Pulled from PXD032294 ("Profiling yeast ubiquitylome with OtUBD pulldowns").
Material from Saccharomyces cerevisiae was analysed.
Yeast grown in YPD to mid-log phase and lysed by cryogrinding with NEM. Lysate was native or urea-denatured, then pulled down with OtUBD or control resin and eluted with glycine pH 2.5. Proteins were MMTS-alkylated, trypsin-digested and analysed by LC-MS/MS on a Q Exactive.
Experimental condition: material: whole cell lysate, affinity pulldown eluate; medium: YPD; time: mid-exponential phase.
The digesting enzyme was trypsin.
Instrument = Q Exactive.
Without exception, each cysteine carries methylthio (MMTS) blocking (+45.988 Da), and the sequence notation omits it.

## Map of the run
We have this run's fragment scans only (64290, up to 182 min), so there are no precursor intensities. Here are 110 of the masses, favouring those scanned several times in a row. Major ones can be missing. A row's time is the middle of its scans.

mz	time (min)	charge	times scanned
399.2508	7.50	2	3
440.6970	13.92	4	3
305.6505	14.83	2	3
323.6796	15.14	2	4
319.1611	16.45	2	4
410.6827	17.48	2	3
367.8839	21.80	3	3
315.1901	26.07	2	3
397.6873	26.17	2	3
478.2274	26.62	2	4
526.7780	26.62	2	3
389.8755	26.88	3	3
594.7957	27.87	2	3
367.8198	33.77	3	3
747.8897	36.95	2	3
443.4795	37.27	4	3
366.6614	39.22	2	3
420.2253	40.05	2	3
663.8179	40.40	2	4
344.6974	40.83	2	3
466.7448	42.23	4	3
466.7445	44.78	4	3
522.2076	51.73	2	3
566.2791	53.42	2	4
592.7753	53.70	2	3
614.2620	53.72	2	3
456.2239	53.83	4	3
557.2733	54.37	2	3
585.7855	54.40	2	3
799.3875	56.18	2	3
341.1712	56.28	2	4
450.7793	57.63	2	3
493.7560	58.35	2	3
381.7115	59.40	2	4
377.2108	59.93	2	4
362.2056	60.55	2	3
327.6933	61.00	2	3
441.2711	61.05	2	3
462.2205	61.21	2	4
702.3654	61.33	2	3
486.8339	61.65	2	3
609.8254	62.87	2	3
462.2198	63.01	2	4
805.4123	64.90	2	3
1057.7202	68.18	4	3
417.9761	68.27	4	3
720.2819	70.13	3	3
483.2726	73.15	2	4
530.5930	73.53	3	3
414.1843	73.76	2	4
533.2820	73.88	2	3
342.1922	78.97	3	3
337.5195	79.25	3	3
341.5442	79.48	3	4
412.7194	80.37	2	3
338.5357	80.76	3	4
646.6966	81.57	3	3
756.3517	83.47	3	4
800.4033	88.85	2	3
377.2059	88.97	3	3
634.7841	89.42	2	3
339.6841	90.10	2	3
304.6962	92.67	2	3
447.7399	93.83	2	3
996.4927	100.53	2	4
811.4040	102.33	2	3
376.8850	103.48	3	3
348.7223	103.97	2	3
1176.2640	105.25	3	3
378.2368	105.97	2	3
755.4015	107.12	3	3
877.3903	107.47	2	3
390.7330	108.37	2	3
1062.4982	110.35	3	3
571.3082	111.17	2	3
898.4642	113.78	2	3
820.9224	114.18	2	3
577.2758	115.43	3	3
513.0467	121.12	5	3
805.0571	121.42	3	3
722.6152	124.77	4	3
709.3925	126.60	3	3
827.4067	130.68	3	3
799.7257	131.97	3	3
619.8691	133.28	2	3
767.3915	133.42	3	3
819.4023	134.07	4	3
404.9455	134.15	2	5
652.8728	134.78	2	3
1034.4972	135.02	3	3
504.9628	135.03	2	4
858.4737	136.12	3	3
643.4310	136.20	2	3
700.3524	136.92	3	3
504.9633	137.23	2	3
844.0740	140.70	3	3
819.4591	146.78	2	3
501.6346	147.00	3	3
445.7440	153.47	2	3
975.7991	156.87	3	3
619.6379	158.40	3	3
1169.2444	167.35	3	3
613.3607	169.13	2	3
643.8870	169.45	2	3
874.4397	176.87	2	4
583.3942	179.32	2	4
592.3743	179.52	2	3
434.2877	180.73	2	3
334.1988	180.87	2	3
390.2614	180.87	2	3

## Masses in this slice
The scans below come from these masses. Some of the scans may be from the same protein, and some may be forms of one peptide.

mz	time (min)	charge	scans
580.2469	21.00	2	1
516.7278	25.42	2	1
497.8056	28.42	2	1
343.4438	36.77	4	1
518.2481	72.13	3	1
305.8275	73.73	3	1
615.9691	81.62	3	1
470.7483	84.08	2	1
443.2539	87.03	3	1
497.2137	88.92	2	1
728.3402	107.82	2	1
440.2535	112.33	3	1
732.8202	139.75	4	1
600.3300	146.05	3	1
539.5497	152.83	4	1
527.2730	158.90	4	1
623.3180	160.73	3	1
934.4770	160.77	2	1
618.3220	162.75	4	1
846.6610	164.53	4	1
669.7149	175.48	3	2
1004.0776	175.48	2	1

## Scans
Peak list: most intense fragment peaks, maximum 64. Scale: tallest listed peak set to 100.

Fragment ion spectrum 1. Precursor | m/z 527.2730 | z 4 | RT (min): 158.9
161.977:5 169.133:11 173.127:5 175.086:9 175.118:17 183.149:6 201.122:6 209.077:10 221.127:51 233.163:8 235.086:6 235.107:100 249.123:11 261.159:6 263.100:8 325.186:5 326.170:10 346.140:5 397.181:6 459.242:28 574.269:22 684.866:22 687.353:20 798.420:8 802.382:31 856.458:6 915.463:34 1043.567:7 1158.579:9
Best hit: DFTFLNPLDKIDLDFHR [confident]
Source protein: Valine amino-acid permease (BAP3, P41815)
Peak assignments: y1 = 175.118, y3 = 459.242, y4 = 574.269, y5 = 687.353, y6 = 802.382, y7 = 915.463, y8 = 1043.567, y9 = 1158.579, y11^2+ = 684.866, y13^2+ = 798.420, b2 = 263.100, b3-H2O = 346.140, a2 = 235.107, int. FT-CO = 221.127, int. FL-CO = 233.163, int. FT = 249.123, int. FL = 261.159, int. LNP = 325.186, int. PLD = 326.170

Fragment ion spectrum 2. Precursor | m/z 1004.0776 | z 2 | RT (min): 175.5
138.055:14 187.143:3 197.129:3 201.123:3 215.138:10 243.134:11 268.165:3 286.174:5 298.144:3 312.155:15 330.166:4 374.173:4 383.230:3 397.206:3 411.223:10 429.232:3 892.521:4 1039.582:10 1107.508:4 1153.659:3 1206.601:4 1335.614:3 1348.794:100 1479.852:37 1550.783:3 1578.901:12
Best hit: LESVVMPVIFTALALFTR [probable]
Source protein: Dolichyl-phosphate-mannose--protein mannosyltransferase 2 (PMT2, P31382)
Peak assignments: y8 = 892.521, y9 = 1039.582, y12 = 1348.794, y13 = 1479.852, y14 = 1578.901, b2 = 243.134, b3 = 330.166, b4 = 429.232, b3-H2O = 312.155, b4-H2O = 411.223, a2 = 215.138, int. PV = 197.129, int. SVV-H2O = 268.165, int. SVV = 286.174

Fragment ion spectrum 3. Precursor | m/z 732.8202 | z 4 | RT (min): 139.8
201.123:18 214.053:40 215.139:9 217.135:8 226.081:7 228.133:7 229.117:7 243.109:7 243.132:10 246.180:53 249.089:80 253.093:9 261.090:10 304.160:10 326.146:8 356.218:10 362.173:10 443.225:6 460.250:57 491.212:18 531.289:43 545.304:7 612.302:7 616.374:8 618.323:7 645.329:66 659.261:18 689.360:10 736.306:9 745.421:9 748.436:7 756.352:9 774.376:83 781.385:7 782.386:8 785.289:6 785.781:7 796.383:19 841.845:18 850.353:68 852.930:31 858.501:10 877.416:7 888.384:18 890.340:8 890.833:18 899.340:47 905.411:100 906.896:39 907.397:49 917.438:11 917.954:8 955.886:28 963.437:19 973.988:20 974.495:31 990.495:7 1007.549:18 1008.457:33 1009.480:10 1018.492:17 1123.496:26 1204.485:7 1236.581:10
Best hit: EREEDDRLS[Phospho]EDDLDLLMENAGVER [likely]
Source protein: Transcription elongation factor SPT6 (SPT6, P23615), if the peptide is right
Peak assignments: y2 = 304.160, y4 = 460.250, y5 = 531.289, y6 = 645.329, y7 = 774.376, y8 = 905.411, y9 = 1018.492, b5 = 659.261, b12^2+ = 785.289, b13^2+ = 841.845, b14^2+ = 899.340, b15^2+ = 955.886, y4-NH3 = 443.225, y7-H2O = 756.352, y8-NH3 = 888.384, b12-H3PO4^2+ = 736.306, b14-H3PO4^2+ = 850.353, b14-H2O^2+ = 890.340, b14-NH3^2+ = 890.833, b15-H3PO4^2+ = 906.896, b16-H3PO4^2+ = 963.437, int. DL-CO = 201.123, int. AGV = 228.133, int. DL = 229.117, int. NAG = 243.109, int. ME = 261.090, b15-H3PO4^2+ isotope = 907.397

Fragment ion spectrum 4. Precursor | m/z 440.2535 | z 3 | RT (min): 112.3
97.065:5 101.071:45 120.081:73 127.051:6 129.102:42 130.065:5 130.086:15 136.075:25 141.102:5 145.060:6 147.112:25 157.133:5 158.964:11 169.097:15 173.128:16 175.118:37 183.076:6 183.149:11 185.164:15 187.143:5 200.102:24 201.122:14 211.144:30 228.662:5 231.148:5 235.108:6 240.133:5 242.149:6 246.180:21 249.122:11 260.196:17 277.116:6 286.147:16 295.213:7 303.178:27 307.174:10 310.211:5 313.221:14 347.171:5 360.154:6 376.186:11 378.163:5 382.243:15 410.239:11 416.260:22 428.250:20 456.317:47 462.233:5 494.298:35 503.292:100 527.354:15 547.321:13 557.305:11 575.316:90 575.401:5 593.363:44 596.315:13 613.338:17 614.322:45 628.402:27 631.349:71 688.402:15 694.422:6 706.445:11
Best hit: KAIDFLQSLQR [confident]
Source protein: Transcription elongation factor SPT6 (SPT6, P23615)
Peak assignments: y1 = 175.118, y2 = 303.178, y3 = 416.260, y4 = 503.292, y5 = 631.349, b3 = 313.221, b4 = 428.250, b5 = 575.316, b6 = 688.402, y2-NH3 = 286.147, y5-H2O = 613.338, y5-NH3 = 614.322, y5-H2O^2+ = 307.174, b3-H2O = 295.213, b4-H2O = 410.239, b5-H2O = 557.305, a5 = 547.321, int. SL-CO = 173.128, int. SL = 201.122, int. LQ = 242.149, int. IDF = 376.186, imm(Q) = 101.071, imm(F) = 120.081

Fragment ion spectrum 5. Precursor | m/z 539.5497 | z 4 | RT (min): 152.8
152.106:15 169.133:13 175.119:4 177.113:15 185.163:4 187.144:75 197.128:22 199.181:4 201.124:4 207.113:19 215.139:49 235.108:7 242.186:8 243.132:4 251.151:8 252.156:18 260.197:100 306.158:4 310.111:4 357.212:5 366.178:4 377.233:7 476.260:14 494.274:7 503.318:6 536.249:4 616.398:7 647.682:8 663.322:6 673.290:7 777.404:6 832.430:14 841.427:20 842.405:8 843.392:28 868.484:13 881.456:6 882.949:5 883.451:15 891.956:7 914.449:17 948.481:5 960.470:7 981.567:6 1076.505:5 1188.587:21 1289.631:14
Best hit: LTLEEGRDFLLDHLKDIK [probable]
Source protein: [NU+] prion formation protein 1 (NEW1, Q08972)
Peak assignments: y2 = 260.197, y4 = 503.318, y5 = 616.398, y6^2+ = 377.233, y7 = 868.484, y8 = 981.567, y16^3+ = 647.682, b2 = 215.139, b8 = 914.449, b16^2+ = 948.481, y2-H2O = 242.186, y3-H2O = 357.212, b2-H2O = 197.128, a2 = 187.144, int. LE = 243.132, int. HL = 251.151, int. LDH = 366.178

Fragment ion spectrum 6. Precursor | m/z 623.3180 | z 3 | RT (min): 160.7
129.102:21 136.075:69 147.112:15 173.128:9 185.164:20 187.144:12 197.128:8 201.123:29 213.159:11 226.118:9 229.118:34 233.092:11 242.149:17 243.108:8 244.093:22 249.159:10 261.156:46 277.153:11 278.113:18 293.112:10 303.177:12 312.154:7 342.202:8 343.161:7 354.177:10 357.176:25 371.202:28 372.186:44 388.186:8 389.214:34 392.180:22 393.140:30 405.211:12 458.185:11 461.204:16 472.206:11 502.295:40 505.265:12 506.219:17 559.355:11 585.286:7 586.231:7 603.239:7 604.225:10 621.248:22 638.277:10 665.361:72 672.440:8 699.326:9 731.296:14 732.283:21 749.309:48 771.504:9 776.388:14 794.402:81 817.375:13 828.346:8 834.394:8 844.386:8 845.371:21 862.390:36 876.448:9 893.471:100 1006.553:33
Best hit: YNDLDQIIVEYLQNK [confident]
Source protein: Transcription elongation factor SPT6 (SPT6, P23615)
Peak assignments: y1 = 147.112, y2 = 261.156, y3 = 389.214, y4 = 502.295, y5 = 665.361, y6 = 794.402, y7 = 893.471, y8 = 1006.553, b2 = 278.113, b3 = 393.140, b4 = 506.219, b5 = 621.248, b6 = 749.309, b7 = 862.390, y1-H2O = 129.102, y3-H2O = 371.202, y3-NH3 = 372.186, y6-H2O = 776.388, y7-NH3 = 876.448, b5-H2O = 603.239, b5-NH3 = 604.225, b6-H2O = 731.296, b6-NH3 = 732.283, b7-H2O = 844.386, b7-NH3 = 845.371, a7 = 834.394, int. IV-CO = 185.164, int. DL-CO = 201.123, int. IV = 213.159, int. DL = 229.118, int. QI = 242.149, int. QN = 243.108, int. DQ = 244.093, int. YL-CO = 249.159, int. YL = 277.153, int. EY = 293.112, int. IVE = 342.202, int. NDL = 343.161, int. LDQ = 357.176, int. VEY = 392.180, int. YLQ = 405.211, int. NDLD = 458.185, int. DLDQ = 472.206, int. IVEY = 505.265, imm(Y) = 136.075

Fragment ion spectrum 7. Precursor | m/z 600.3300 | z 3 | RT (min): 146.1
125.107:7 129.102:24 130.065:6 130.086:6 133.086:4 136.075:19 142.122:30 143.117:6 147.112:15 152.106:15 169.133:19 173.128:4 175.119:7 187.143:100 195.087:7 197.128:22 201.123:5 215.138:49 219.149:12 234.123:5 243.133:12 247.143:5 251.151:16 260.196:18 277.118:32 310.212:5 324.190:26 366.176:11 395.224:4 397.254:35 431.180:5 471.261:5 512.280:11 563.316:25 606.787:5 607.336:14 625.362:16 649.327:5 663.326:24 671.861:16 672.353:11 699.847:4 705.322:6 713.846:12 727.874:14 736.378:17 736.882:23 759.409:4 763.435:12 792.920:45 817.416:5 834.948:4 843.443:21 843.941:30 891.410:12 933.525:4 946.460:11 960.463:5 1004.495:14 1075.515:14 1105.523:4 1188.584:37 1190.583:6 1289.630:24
Relative to scan 5, this peptide measures about 356.20 Da lighter. The peaks in common include that scan's b2 and y2. Moved by the same mass: scan 5's y4 to 147.112 (y1 here), y7 to 512.280 (y4 here), y8 to 625.362 (y5 here).
Best hit: LTLEEGRDFLLDHLK [confident]
Source protein: [NU+] prion formation protein 1 (NEW1, Q08972)
Peak assignments: y1 = 147.112, y2 = 260.196, y3 = 397.254, y4 = 512.280, y5 = 625.362, y10^2+ = 607.336, y11^2+ = 671.861, y12^2+ = 736.378, y13^2+ = 792.920, y14^2+ = 843.443, b2 = 215.138, y1-H2O = 129.102, y1-NH3 = 130.086, b2-H2O = 197.128, b3-H2O = 310.212, a2 = 187.143, int. LE = 243.133, int. HL = 251.151, int. LDH = 366.176, y12^2+ isotope = 736.882, y14^2+ isotope = 843.941

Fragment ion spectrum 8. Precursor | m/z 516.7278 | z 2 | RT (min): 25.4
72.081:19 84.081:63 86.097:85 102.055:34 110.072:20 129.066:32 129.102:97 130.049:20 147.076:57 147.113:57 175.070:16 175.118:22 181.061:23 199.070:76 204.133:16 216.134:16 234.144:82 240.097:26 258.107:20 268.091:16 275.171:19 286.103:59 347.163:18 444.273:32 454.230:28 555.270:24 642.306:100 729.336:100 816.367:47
Best hit: [Acetyl]-SSSSSTGYSK [confident]
Source protein: Dolichyl-phosphate-mannose--protein mannosyltransferase 2 (PMT2, P31382)
Peak assignments: y1 = 147.113, y2 = 234.144, y4 = 454.230, y5 = 555.270, y6 = 642.306, y7 = 729.336, y8 = 816.367, b1 = 130.049, y1-H2O = 129.102, y2-H2O = 216.134, b2-H2O = 199.070, b3-H2O = 286.103, a1 = 102.055, int. SS-CO = 147.076, int. SS = 175.070, imm(K-NH3) = 84.081

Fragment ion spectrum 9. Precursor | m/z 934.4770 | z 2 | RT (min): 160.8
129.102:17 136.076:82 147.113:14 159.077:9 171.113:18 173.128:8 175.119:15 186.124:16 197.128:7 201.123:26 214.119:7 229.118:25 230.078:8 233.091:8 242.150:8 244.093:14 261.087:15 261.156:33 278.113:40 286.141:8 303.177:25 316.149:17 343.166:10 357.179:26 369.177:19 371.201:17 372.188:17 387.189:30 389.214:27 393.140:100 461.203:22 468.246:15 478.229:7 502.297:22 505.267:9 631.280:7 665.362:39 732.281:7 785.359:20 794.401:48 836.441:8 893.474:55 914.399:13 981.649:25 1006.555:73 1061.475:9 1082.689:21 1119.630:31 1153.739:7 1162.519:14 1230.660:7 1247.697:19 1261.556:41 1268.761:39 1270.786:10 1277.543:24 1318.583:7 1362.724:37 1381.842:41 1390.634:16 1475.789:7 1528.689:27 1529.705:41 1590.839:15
Same neutral mass as scan 6, at another charge and at about the same time. The peaks in common include scan 6's y1, y2, y3, y4, y5, y6, y7 and y8.
Best hit: YNDLDQIIVEYLQNK [confident]
Source protein: Transcription elongation factor SPT6 (SPT6, P23615)
Peak assignments: y1 = 147.113, y2 = 261.156, y3 = 389.214, y4 = 502.297, y5 = 665.362, y6 = 794.401, y7 = 893.474, y8 = 1006.555, y9 = 1119.630, y10 = 1247.697, y11 = 1362.724, y13 = 1590.839, b2 = 278.113, b3 = 393.140, y1-H2O = 129.102, y3-H2O = 371.201, y3-NH3 = 372.188, b2-NH3 = 261.087, b6-NH3 = 732.281, int. DL-CO = 201.123, int. DL = 229.118, int. ND = 230.078, int. QI = 242.150, int. DQ = 244.093, int. LDQ = 357.179, int. IVEY = 505.267, imm(Y) = 136.076

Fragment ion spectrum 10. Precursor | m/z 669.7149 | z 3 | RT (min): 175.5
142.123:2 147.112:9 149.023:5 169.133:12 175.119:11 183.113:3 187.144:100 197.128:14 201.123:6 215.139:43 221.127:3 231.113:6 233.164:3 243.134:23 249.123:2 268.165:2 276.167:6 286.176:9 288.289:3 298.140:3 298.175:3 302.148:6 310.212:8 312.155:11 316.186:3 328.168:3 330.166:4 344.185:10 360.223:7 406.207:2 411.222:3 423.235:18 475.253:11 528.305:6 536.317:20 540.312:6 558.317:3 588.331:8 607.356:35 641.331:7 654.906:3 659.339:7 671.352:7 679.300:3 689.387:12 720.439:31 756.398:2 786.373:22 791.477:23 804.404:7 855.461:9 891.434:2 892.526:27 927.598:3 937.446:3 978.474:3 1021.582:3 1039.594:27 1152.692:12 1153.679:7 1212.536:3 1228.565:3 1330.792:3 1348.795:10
The same neutral mass as scan 2, in a different charge state and at about the same time. Recurring here: scan 2's b2, b3, y8, y9 and y12.
Best hit: LESVVMPVIFTALALFTR [confident]
Source protein: Dolichyl-phosphate-mannose--protein mannosyltransferase 2 (PMT2, P31382)
Peak assignments: y1 = 175.119, y2 = 276.167, y3 = 423.235, y4 = 536.317, y5 = 607.356, y6 = 720.439, y7 = 791.477, y8 = 892.526, y9 = 1039.594, y12 = 1348.795, b2 = 243.134, b3 = 330.166, b5 = 528.305, b6 = 659.339, b7 = 756.398, b8 = 855.461, y3-NH3 = 406.207, y9-H2O = 1021.582, y12-H2O = 1330.792, b3-H2O = 312.155, b4-H2O = 411.222, b6-H2O = 641.331, a2 = 215.139, int. PV-CO = 169.133, int. PV = 197.128, int. FT-CO = 221.127, int. FT-H2O = 231.113, int. FT = 249.123, int. SVV-H2O = 268.165, int. SVV = 286.176, int. PVI = 310.212, int. VMP = 328.168

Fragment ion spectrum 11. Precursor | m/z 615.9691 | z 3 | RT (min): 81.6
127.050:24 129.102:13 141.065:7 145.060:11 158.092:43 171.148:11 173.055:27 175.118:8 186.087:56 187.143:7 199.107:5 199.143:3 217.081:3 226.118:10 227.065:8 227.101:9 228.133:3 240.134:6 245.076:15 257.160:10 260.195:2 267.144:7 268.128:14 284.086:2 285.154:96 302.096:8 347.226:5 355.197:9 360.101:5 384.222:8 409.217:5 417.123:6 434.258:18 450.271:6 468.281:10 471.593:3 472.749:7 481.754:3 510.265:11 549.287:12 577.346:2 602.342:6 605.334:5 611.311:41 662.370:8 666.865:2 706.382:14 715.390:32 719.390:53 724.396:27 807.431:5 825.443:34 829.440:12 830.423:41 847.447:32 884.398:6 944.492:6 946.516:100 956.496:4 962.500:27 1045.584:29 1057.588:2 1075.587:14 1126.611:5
Best hit: GDEDPEKLHTLTTSFR [confident]
Source protein: Dolichyl-phosphate-mannose--protein mannosyltransferase 2 (PMT2, P31382)
Peak assignments: y1 = 175.118, y3 = 409.217, y4 = 510.265, y5 = 611.311, y6 = 724.396, y7 = 825.443, y8 = 962.500, y8^2+ = 481.754, y9 = 1075.587, y10^2+ = 602.342, y11^2+ = 666.865, y12^2+ = 715.390, b2 = 173.055, b3 = 302.096, b4 = 417.123, b8 = 884.398, y1-NH3 = 158.092, y6-H2O = 706.382, y7-H2O = 807.431, y8-H2O = 944.492, y8-H2O^2+ = 472.749, b3-H2O = 284.086, a2 = 145.060, int. PEK = 355.197, int. DED = 360.101, int. PEKL = 468.281, int. PEKLH = 605.334
Looks chimeric with: NAVVQGIDSSLK (2+), giving b2 = 186.087, y2 = 260.195, b3 = 285.154, y3 = 347.226, b4 = 384.222, y4 = 434.258, y5 = 549.287, y6 = 662.370, y7 = 719.390, y8 = 847.447, y9 = 946.516, y10 = 1045.584

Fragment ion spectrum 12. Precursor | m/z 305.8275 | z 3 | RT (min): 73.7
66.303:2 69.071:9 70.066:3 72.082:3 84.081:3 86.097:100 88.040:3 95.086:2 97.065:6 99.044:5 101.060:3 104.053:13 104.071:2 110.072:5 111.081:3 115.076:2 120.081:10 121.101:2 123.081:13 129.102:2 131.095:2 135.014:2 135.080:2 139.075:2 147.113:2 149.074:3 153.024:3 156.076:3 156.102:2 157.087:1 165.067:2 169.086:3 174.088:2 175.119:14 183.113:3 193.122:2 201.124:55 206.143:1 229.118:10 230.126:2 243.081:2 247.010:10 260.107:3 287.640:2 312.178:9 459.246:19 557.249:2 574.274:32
Against scan 1, this peptide measures about 1190.60 Da lighter. Recurring here: that scan's y1, y3 and y4.
Best hit: IDLDFHR [confident]
Source protein: Valine amino-acid permease (BAP3, P41815) (or a close relative)
Peak assignments: y1 = 175.119, y2 = 312.178, y3 = 459.246, y3^2+ = 230.126, y4 = 574.274, y4^2+ = 287.640, b2 = 229.118, y4-NH3 = 557.249, a2 = 201.124, imm(L/I) = 86.097, imm(D) = 88.040, imm(H) = 110.072, imm(F) = 120.081

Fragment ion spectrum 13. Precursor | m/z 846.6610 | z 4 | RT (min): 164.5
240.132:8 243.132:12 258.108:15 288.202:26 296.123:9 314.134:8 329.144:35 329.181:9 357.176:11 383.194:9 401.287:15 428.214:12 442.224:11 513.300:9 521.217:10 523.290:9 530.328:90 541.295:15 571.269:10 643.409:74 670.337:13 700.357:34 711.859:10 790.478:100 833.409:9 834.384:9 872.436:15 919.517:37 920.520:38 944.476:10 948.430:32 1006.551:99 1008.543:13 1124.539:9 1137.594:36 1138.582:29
Best hit: VAADALEYDPDTIAEKEEQGTMSEFIELLR [probable]
Source protein: Transcription elongation factor SPT6 (SPT6, P23615)
Peak assignments: y2 = 288.202, y3 = 401.287, y4 = 530.328, y5 = 643.409, y6 = 790.478, y7 = 919.517, y8 = 1006.551, y9 = 1137.594, b4 = 357.176, b5 = 428.214, b6 = 541.295, b7 = 670.337, b8 = 833.409, b9 = 948.430, y4-NH3 = 513.300, b6-H2O = 523.290, a4 = 329.181, int. LE = 243.132, int. EQ = 258.108, int. PDT-H2O = 296.123, int. PDT = 314.134, int. AADA = 329.144, y7 isotope = 920.520

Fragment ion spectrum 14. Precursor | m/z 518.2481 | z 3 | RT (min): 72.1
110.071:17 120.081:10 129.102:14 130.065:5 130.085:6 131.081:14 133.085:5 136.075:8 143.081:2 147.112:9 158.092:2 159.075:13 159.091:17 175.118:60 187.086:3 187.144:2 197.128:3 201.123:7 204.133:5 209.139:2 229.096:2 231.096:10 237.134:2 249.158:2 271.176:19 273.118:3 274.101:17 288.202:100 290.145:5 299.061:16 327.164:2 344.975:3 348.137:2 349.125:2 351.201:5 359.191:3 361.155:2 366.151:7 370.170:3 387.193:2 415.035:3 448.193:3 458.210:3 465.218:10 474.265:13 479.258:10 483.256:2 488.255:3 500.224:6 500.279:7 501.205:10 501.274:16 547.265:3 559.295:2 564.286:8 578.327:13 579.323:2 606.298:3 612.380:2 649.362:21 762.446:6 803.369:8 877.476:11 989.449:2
Best hit: NNHVVWDEAHFGK [confident]
Source protein: Dolichyl-phosphate-mannose--protein mannosyltransferase 2 (PMT2, P31382) (or a close relative)
Peak assignments: y1 = 147.112, y2 = 204.133, y3 = 351.201, y4 = 488.255, y5 = 559.295, y7 = 803.369, y8 = 989.449, b3 = 366.151, b4 = 465.218, b5 = 564.286, y1-H2O = 129.102, y1-NH3 = 130.085, b3-H2O = 348.137, b3-NH3 = 349.125, b4-NH3 = 448.193, b5-NH3 = 547.265, imm(H) = 110.071, imm(F) = 120.081, imm(W) = 159.091

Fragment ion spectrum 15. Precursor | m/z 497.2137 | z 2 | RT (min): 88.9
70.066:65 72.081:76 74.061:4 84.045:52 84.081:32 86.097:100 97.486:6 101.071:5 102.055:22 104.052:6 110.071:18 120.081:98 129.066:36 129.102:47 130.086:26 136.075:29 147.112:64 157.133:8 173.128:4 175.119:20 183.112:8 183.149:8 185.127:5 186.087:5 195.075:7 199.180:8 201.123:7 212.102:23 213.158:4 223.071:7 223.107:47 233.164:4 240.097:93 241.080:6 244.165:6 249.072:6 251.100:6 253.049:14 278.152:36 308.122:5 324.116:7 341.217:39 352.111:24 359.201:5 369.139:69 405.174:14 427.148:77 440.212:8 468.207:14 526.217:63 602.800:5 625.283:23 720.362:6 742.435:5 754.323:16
Best hit: [Gln->pyro-Glu]-QQEVVCMK [confident]
Source protein: Dolichyl-phosphate-mannose--protein mannosyltransferase 2 (PMT2, P31382)
Peak assignments: y1 = 147.112, y2 = 278.152, y3 = 427.148, y4 = 526.217, y5 = 625.283, y6 = 754.323, b2 = 240.097, b3 = 369.139, b4 = 468.207, y1-H2O = 129.102, y1-NH3 = 130.086, b2-NH3 = 223.071, b3-NH3 = 352.111, a1 = 84.045, a2 = 212.102, a4 = 440.212, int. VC = 249.072, imm(V) = 72.081, imm(K-NH3) = 84.081, imm(Q) = 101.071, imm(E) = 102.055, imm(M) = 104.052

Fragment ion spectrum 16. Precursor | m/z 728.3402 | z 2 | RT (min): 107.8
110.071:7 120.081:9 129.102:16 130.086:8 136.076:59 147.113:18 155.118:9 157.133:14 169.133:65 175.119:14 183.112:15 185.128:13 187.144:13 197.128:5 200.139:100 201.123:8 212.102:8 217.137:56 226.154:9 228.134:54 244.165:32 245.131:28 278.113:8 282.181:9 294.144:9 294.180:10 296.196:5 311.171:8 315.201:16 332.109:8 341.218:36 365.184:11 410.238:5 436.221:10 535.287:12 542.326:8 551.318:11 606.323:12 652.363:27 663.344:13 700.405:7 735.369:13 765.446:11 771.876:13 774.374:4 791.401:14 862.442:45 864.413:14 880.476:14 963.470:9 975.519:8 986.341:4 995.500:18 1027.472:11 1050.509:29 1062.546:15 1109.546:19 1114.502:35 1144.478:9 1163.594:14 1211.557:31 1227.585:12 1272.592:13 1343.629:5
Best hit: LMCSLAQQGYAPK [confident]
Source protein: Valine amino-acid permease (BAP3, P41815)
Peak assignments: y1 = 147.113, y2 = 244.165, y3 = 315.201, y5 = 535.287, y6 = 663.344, y7 = 791.401, y8 = 862.442, y9 = 975.519, y10 = 1062.546, y11 = 1211.557, b2 = 245.131, y1-H2O = 129.102, y1-NH3 = 130.086, y2-H2O = 226.154, y7-NH3 = 774.374, a2 = 217.137, imm(Y) = 136.076

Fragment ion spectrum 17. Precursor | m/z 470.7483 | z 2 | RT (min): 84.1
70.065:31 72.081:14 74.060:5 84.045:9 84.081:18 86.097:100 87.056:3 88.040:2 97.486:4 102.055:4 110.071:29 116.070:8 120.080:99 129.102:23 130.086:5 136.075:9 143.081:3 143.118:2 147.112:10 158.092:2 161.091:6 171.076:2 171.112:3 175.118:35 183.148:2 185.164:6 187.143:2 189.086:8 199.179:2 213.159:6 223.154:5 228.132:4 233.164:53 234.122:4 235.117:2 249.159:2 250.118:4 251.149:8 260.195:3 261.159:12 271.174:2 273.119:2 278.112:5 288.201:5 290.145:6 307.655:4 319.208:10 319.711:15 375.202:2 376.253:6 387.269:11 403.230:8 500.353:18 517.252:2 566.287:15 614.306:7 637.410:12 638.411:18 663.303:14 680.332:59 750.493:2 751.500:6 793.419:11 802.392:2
Best hit: FLNYIDR [confident]
Source protein: Valine amino-acid permease (BAP3, P41815)
Peak assignments: y1 = 175.118, y2 = 290.145, y3 = 403.230, y4 = 566.287, y5 = 680.332, y6 = 793.419, b2 = 261.159, b3 = 375.202, y1-NH3 = 158.092, y2-NH3 = 273.119, y5-NH3 = 663.303, a2 = 233.164, int. LN = 228.132, int. NY-CO = 250.118, int. NY = 278.112, imm(L/I) = 86.097, imm(N) = 87.056, imm(D) = 88.040, imm(F) = 120.080, imm(Y) = 136.075

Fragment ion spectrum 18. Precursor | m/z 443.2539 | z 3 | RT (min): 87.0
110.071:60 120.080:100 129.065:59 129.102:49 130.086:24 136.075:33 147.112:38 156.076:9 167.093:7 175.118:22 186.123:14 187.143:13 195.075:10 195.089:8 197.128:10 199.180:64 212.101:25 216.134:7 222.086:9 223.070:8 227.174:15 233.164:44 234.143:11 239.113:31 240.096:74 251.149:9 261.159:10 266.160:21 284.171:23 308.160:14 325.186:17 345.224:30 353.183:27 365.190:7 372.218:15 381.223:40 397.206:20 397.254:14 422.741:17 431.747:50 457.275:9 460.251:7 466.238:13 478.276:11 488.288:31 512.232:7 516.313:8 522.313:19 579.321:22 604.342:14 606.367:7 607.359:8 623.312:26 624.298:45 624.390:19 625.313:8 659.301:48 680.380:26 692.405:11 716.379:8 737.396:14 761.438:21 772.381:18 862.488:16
Best hit: [Gln->pyro-Glu]-QQLITHNILHK [confident]
Source protein: Transcription elongation factor SPT6 (SPT6, P23615)
Peak assignments: y1 = 147.112, y2 = 284.171, y3 = 397.254, y6 = 761.438, y6^2+ = 381.223, y7 = 862.488, y7^2+ = 431.747, y8^2+ = 488.288, b2 = 240.096, b3 = 353.183, y1-H2O = 129.102, y1-NH3 = 130.086, y2-H2O = 266.160, y5-NH3 = 607.359, y7-H2O^2+ = 422.741, b2-H2O = 222.086, b2-NH3 = 223.070, a2 = 212.101, a3 = 325.186, int. HNI = 365.190, int. ITHN = 466.238, int. HNIL = 478.276, imm(H) = 110.071

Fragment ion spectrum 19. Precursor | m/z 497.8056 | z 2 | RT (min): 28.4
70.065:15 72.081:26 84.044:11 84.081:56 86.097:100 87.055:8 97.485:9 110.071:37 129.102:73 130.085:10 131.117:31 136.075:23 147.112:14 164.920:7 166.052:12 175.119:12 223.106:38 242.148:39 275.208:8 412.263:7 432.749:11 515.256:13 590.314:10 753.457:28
Best hit: LQEVLHKK [confident]
Source protein: Transcription elongation factor SPT6 (SPT6, P23615)
Peak assignments: y1 = 147.112, y2 = 275.208, y3 = 412.263, y6 = 753.457, b2 = 242.148, y1-H2O = 129.102, y1-NH3 = 130.085, y7-NH3^2+ = 432.749, imm(V) = 72.081, imm(E-H2O) = 84.044, imm(K-NH3) = 84.081, imm(L/I) = 86.097, imm(H) = 110.071

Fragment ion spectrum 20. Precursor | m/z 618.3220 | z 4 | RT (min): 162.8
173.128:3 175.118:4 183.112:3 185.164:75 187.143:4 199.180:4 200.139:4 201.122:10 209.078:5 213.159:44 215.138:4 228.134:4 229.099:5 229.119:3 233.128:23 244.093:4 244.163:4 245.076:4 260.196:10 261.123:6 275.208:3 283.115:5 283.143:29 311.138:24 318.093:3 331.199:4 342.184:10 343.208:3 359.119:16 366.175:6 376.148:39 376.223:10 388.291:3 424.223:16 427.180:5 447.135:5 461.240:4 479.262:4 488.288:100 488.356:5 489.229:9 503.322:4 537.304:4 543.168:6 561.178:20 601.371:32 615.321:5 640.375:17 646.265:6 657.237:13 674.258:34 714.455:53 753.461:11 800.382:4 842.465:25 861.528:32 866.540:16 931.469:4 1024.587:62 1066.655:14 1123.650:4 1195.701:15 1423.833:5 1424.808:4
Best hit: SDDENILPYDIESIILHDLKK [confident]
Source protein: Oxidant-induced cell-cycle arrest protein 5 (OCA5, P38738)
Peak assignments: y2 = 275.208, y3 = 388.291, y4 = 503.322, y5 = 640.375, y6 = 753.461, y7 = 866.540, y9 = 1066.655, y10 = 1195.701, y12 = 1423.833, y14^2+ = 842.465, b3 = 318.093, b4 = 447.135, b5 = 561.178, b6 = 674.258, b5-H2O = 543.168, b6-NH3 = 657.237, a6 = 646.265, int. DEN = 359.119, int. LHD = 366.175, int. PYD = 376.148, int. ILHD = 479.262
Looks chimeric with: LVYFIIPMLK (2+), giving b2 = 213.159, y2 = 260.196, b3 = 376.223, y4 = 488.288, y5 = 601.371, y6 = 714.455, y7 = 861.528, y8 = 1024.587, y9 = 1123.650

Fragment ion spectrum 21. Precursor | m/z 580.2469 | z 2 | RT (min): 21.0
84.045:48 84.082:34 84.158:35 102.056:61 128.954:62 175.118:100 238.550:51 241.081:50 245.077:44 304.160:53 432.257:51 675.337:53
Best hit: [Gln->pyro-Glu]-QEDEENKER [confident]
Source protein: Valine amino-acid permease (BAP3, P41815)
Peak assignments: y1 = 175.118, y2 = 304.160, y3 = 432.257, y5 = 675.337, b2 = 241.081, a1 = 84.045, int. ED = 245.077, imm(K-NH3) = 84.082, imm(E) = 102.056

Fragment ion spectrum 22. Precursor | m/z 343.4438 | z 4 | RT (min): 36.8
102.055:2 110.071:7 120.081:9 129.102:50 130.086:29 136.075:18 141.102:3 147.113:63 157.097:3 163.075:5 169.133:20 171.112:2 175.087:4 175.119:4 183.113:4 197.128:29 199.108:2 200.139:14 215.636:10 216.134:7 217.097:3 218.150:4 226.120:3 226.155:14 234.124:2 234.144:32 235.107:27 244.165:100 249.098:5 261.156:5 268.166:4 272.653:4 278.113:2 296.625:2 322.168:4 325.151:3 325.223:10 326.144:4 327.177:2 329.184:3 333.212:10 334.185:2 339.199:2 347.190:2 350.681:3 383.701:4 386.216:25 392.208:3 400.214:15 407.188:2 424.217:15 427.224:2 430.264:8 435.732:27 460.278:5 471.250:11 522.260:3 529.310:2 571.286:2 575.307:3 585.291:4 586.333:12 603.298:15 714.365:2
Best hit: NLHTHPVAAPVSK [confident]
Source protein: Dolichyl-phosphate-mannose--protein mannosyltransferase 2 (PMT2, P31382)
Peak assignments: y1 = 147.113, y2 = 234.144, y3 = 333.212, y4 = 430.264, y4^2+ = 215.636, b5 = 603.298, b6^2+ = 350.681, b6^3+ = 234.124, b7^2+ = 400.214, b8^2+ = 435.732, b9^2+ = 471.250, y1-H2O = 129.102, y1-NH3 = 130.086, y2-H2O = 216.134, b5-H2O = 585.291, a2 = 200.139, a5 = 575.307, int. PVA = 268.166, int. HPV = 334.185, int. PVAA = 339.199, imm(H) = 110.071

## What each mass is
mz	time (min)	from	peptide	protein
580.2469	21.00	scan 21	[Gln->pyro-Glu]-QEDEENKER	BAP3
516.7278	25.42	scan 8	[Acetyl]-SSSSSTGYSK	PMT2
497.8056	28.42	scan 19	LQEVLHKK	SPT6
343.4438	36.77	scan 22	NLHTHPVAAPVSK	PMT2
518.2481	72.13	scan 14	NNHVVWDEAHFGK	PMT2 (or a close relative)
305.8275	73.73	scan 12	IDLDFHR	BAP3 (or a close relative)
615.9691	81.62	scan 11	GDEDPEKLHTLTTSFR	PMT2
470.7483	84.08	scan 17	FLNYIDR	BAP3
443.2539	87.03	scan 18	[Gln->pyro-Glu]-QQLITHNILHK	SPT6
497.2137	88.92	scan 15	[Gln->pyro-Glu]-QQEVVCMK	PMT2
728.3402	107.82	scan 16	LMCSLAQQGYAPK	BAP3
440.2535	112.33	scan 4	KAIDFLQSLQR	SPT6
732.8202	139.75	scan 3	EREEDDRLS[Phospho]EDDLDLLMENAGVER (uncertain)	SPT6, if the peptide is right
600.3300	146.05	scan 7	LTLEEGRDFLLDHLK	NEW1
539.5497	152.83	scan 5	LTLEEGRDFLLDHLKDIK	NEW1
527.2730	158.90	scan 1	DFTFLNPLDKIDLDFHR	BAP3
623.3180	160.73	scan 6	YNDLDQIIVEYLQNK	SPT6
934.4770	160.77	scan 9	YNDLDQIIVEYLQNK	SPT6
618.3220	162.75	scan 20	SDDENILPYDIESIILHDLKK	OCA5
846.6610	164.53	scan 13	VAADALEYDPDTIAEKEEQGTMSEFIELLR	SPT6
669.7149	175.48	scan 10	LESVVMPVIFTALALFTR	PMT2
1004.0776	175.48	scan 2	LESVVMPVIFTALALFTR	PMT2

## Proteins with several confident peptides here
- Scans 1, 12, 16, 17 and 21: 5 peptides of Valine amino-acid permease (BAP3, P41815). These scans cover residues 400-419, 555-571 and 581-589 of its 604 residues. 1 of the peptides could also come from a close relative.
- Scans 2, 8, 10, 11, 14, 15 and 22: 6 peptides of Dolichyl-phosphate-mannose--protein mannosyltransferase 2 (PMT2, P31382). These scans cover residues 2-11, 62-79, 86-98, 426-438, 467-482 and 506-513 of its 759 residues. 1 of the peptides could also come from a close relative.
- Scans 4, 6, 9, 13, 18 and 19: 5 peptides of Transcription elongation factor SPT6 (SPT6, P23615). These scans cover residues 827-834, 958-968, 977-987, 1032-1061 and 1329-1343 of its 1451 residues. Scan 3 may belong here too.
- Scans 5 and 7: 2 peptides of [NU+] prion formation protein 1 (NEW1, Q08972). These scans cover residues 474-491 of its 1196 residues.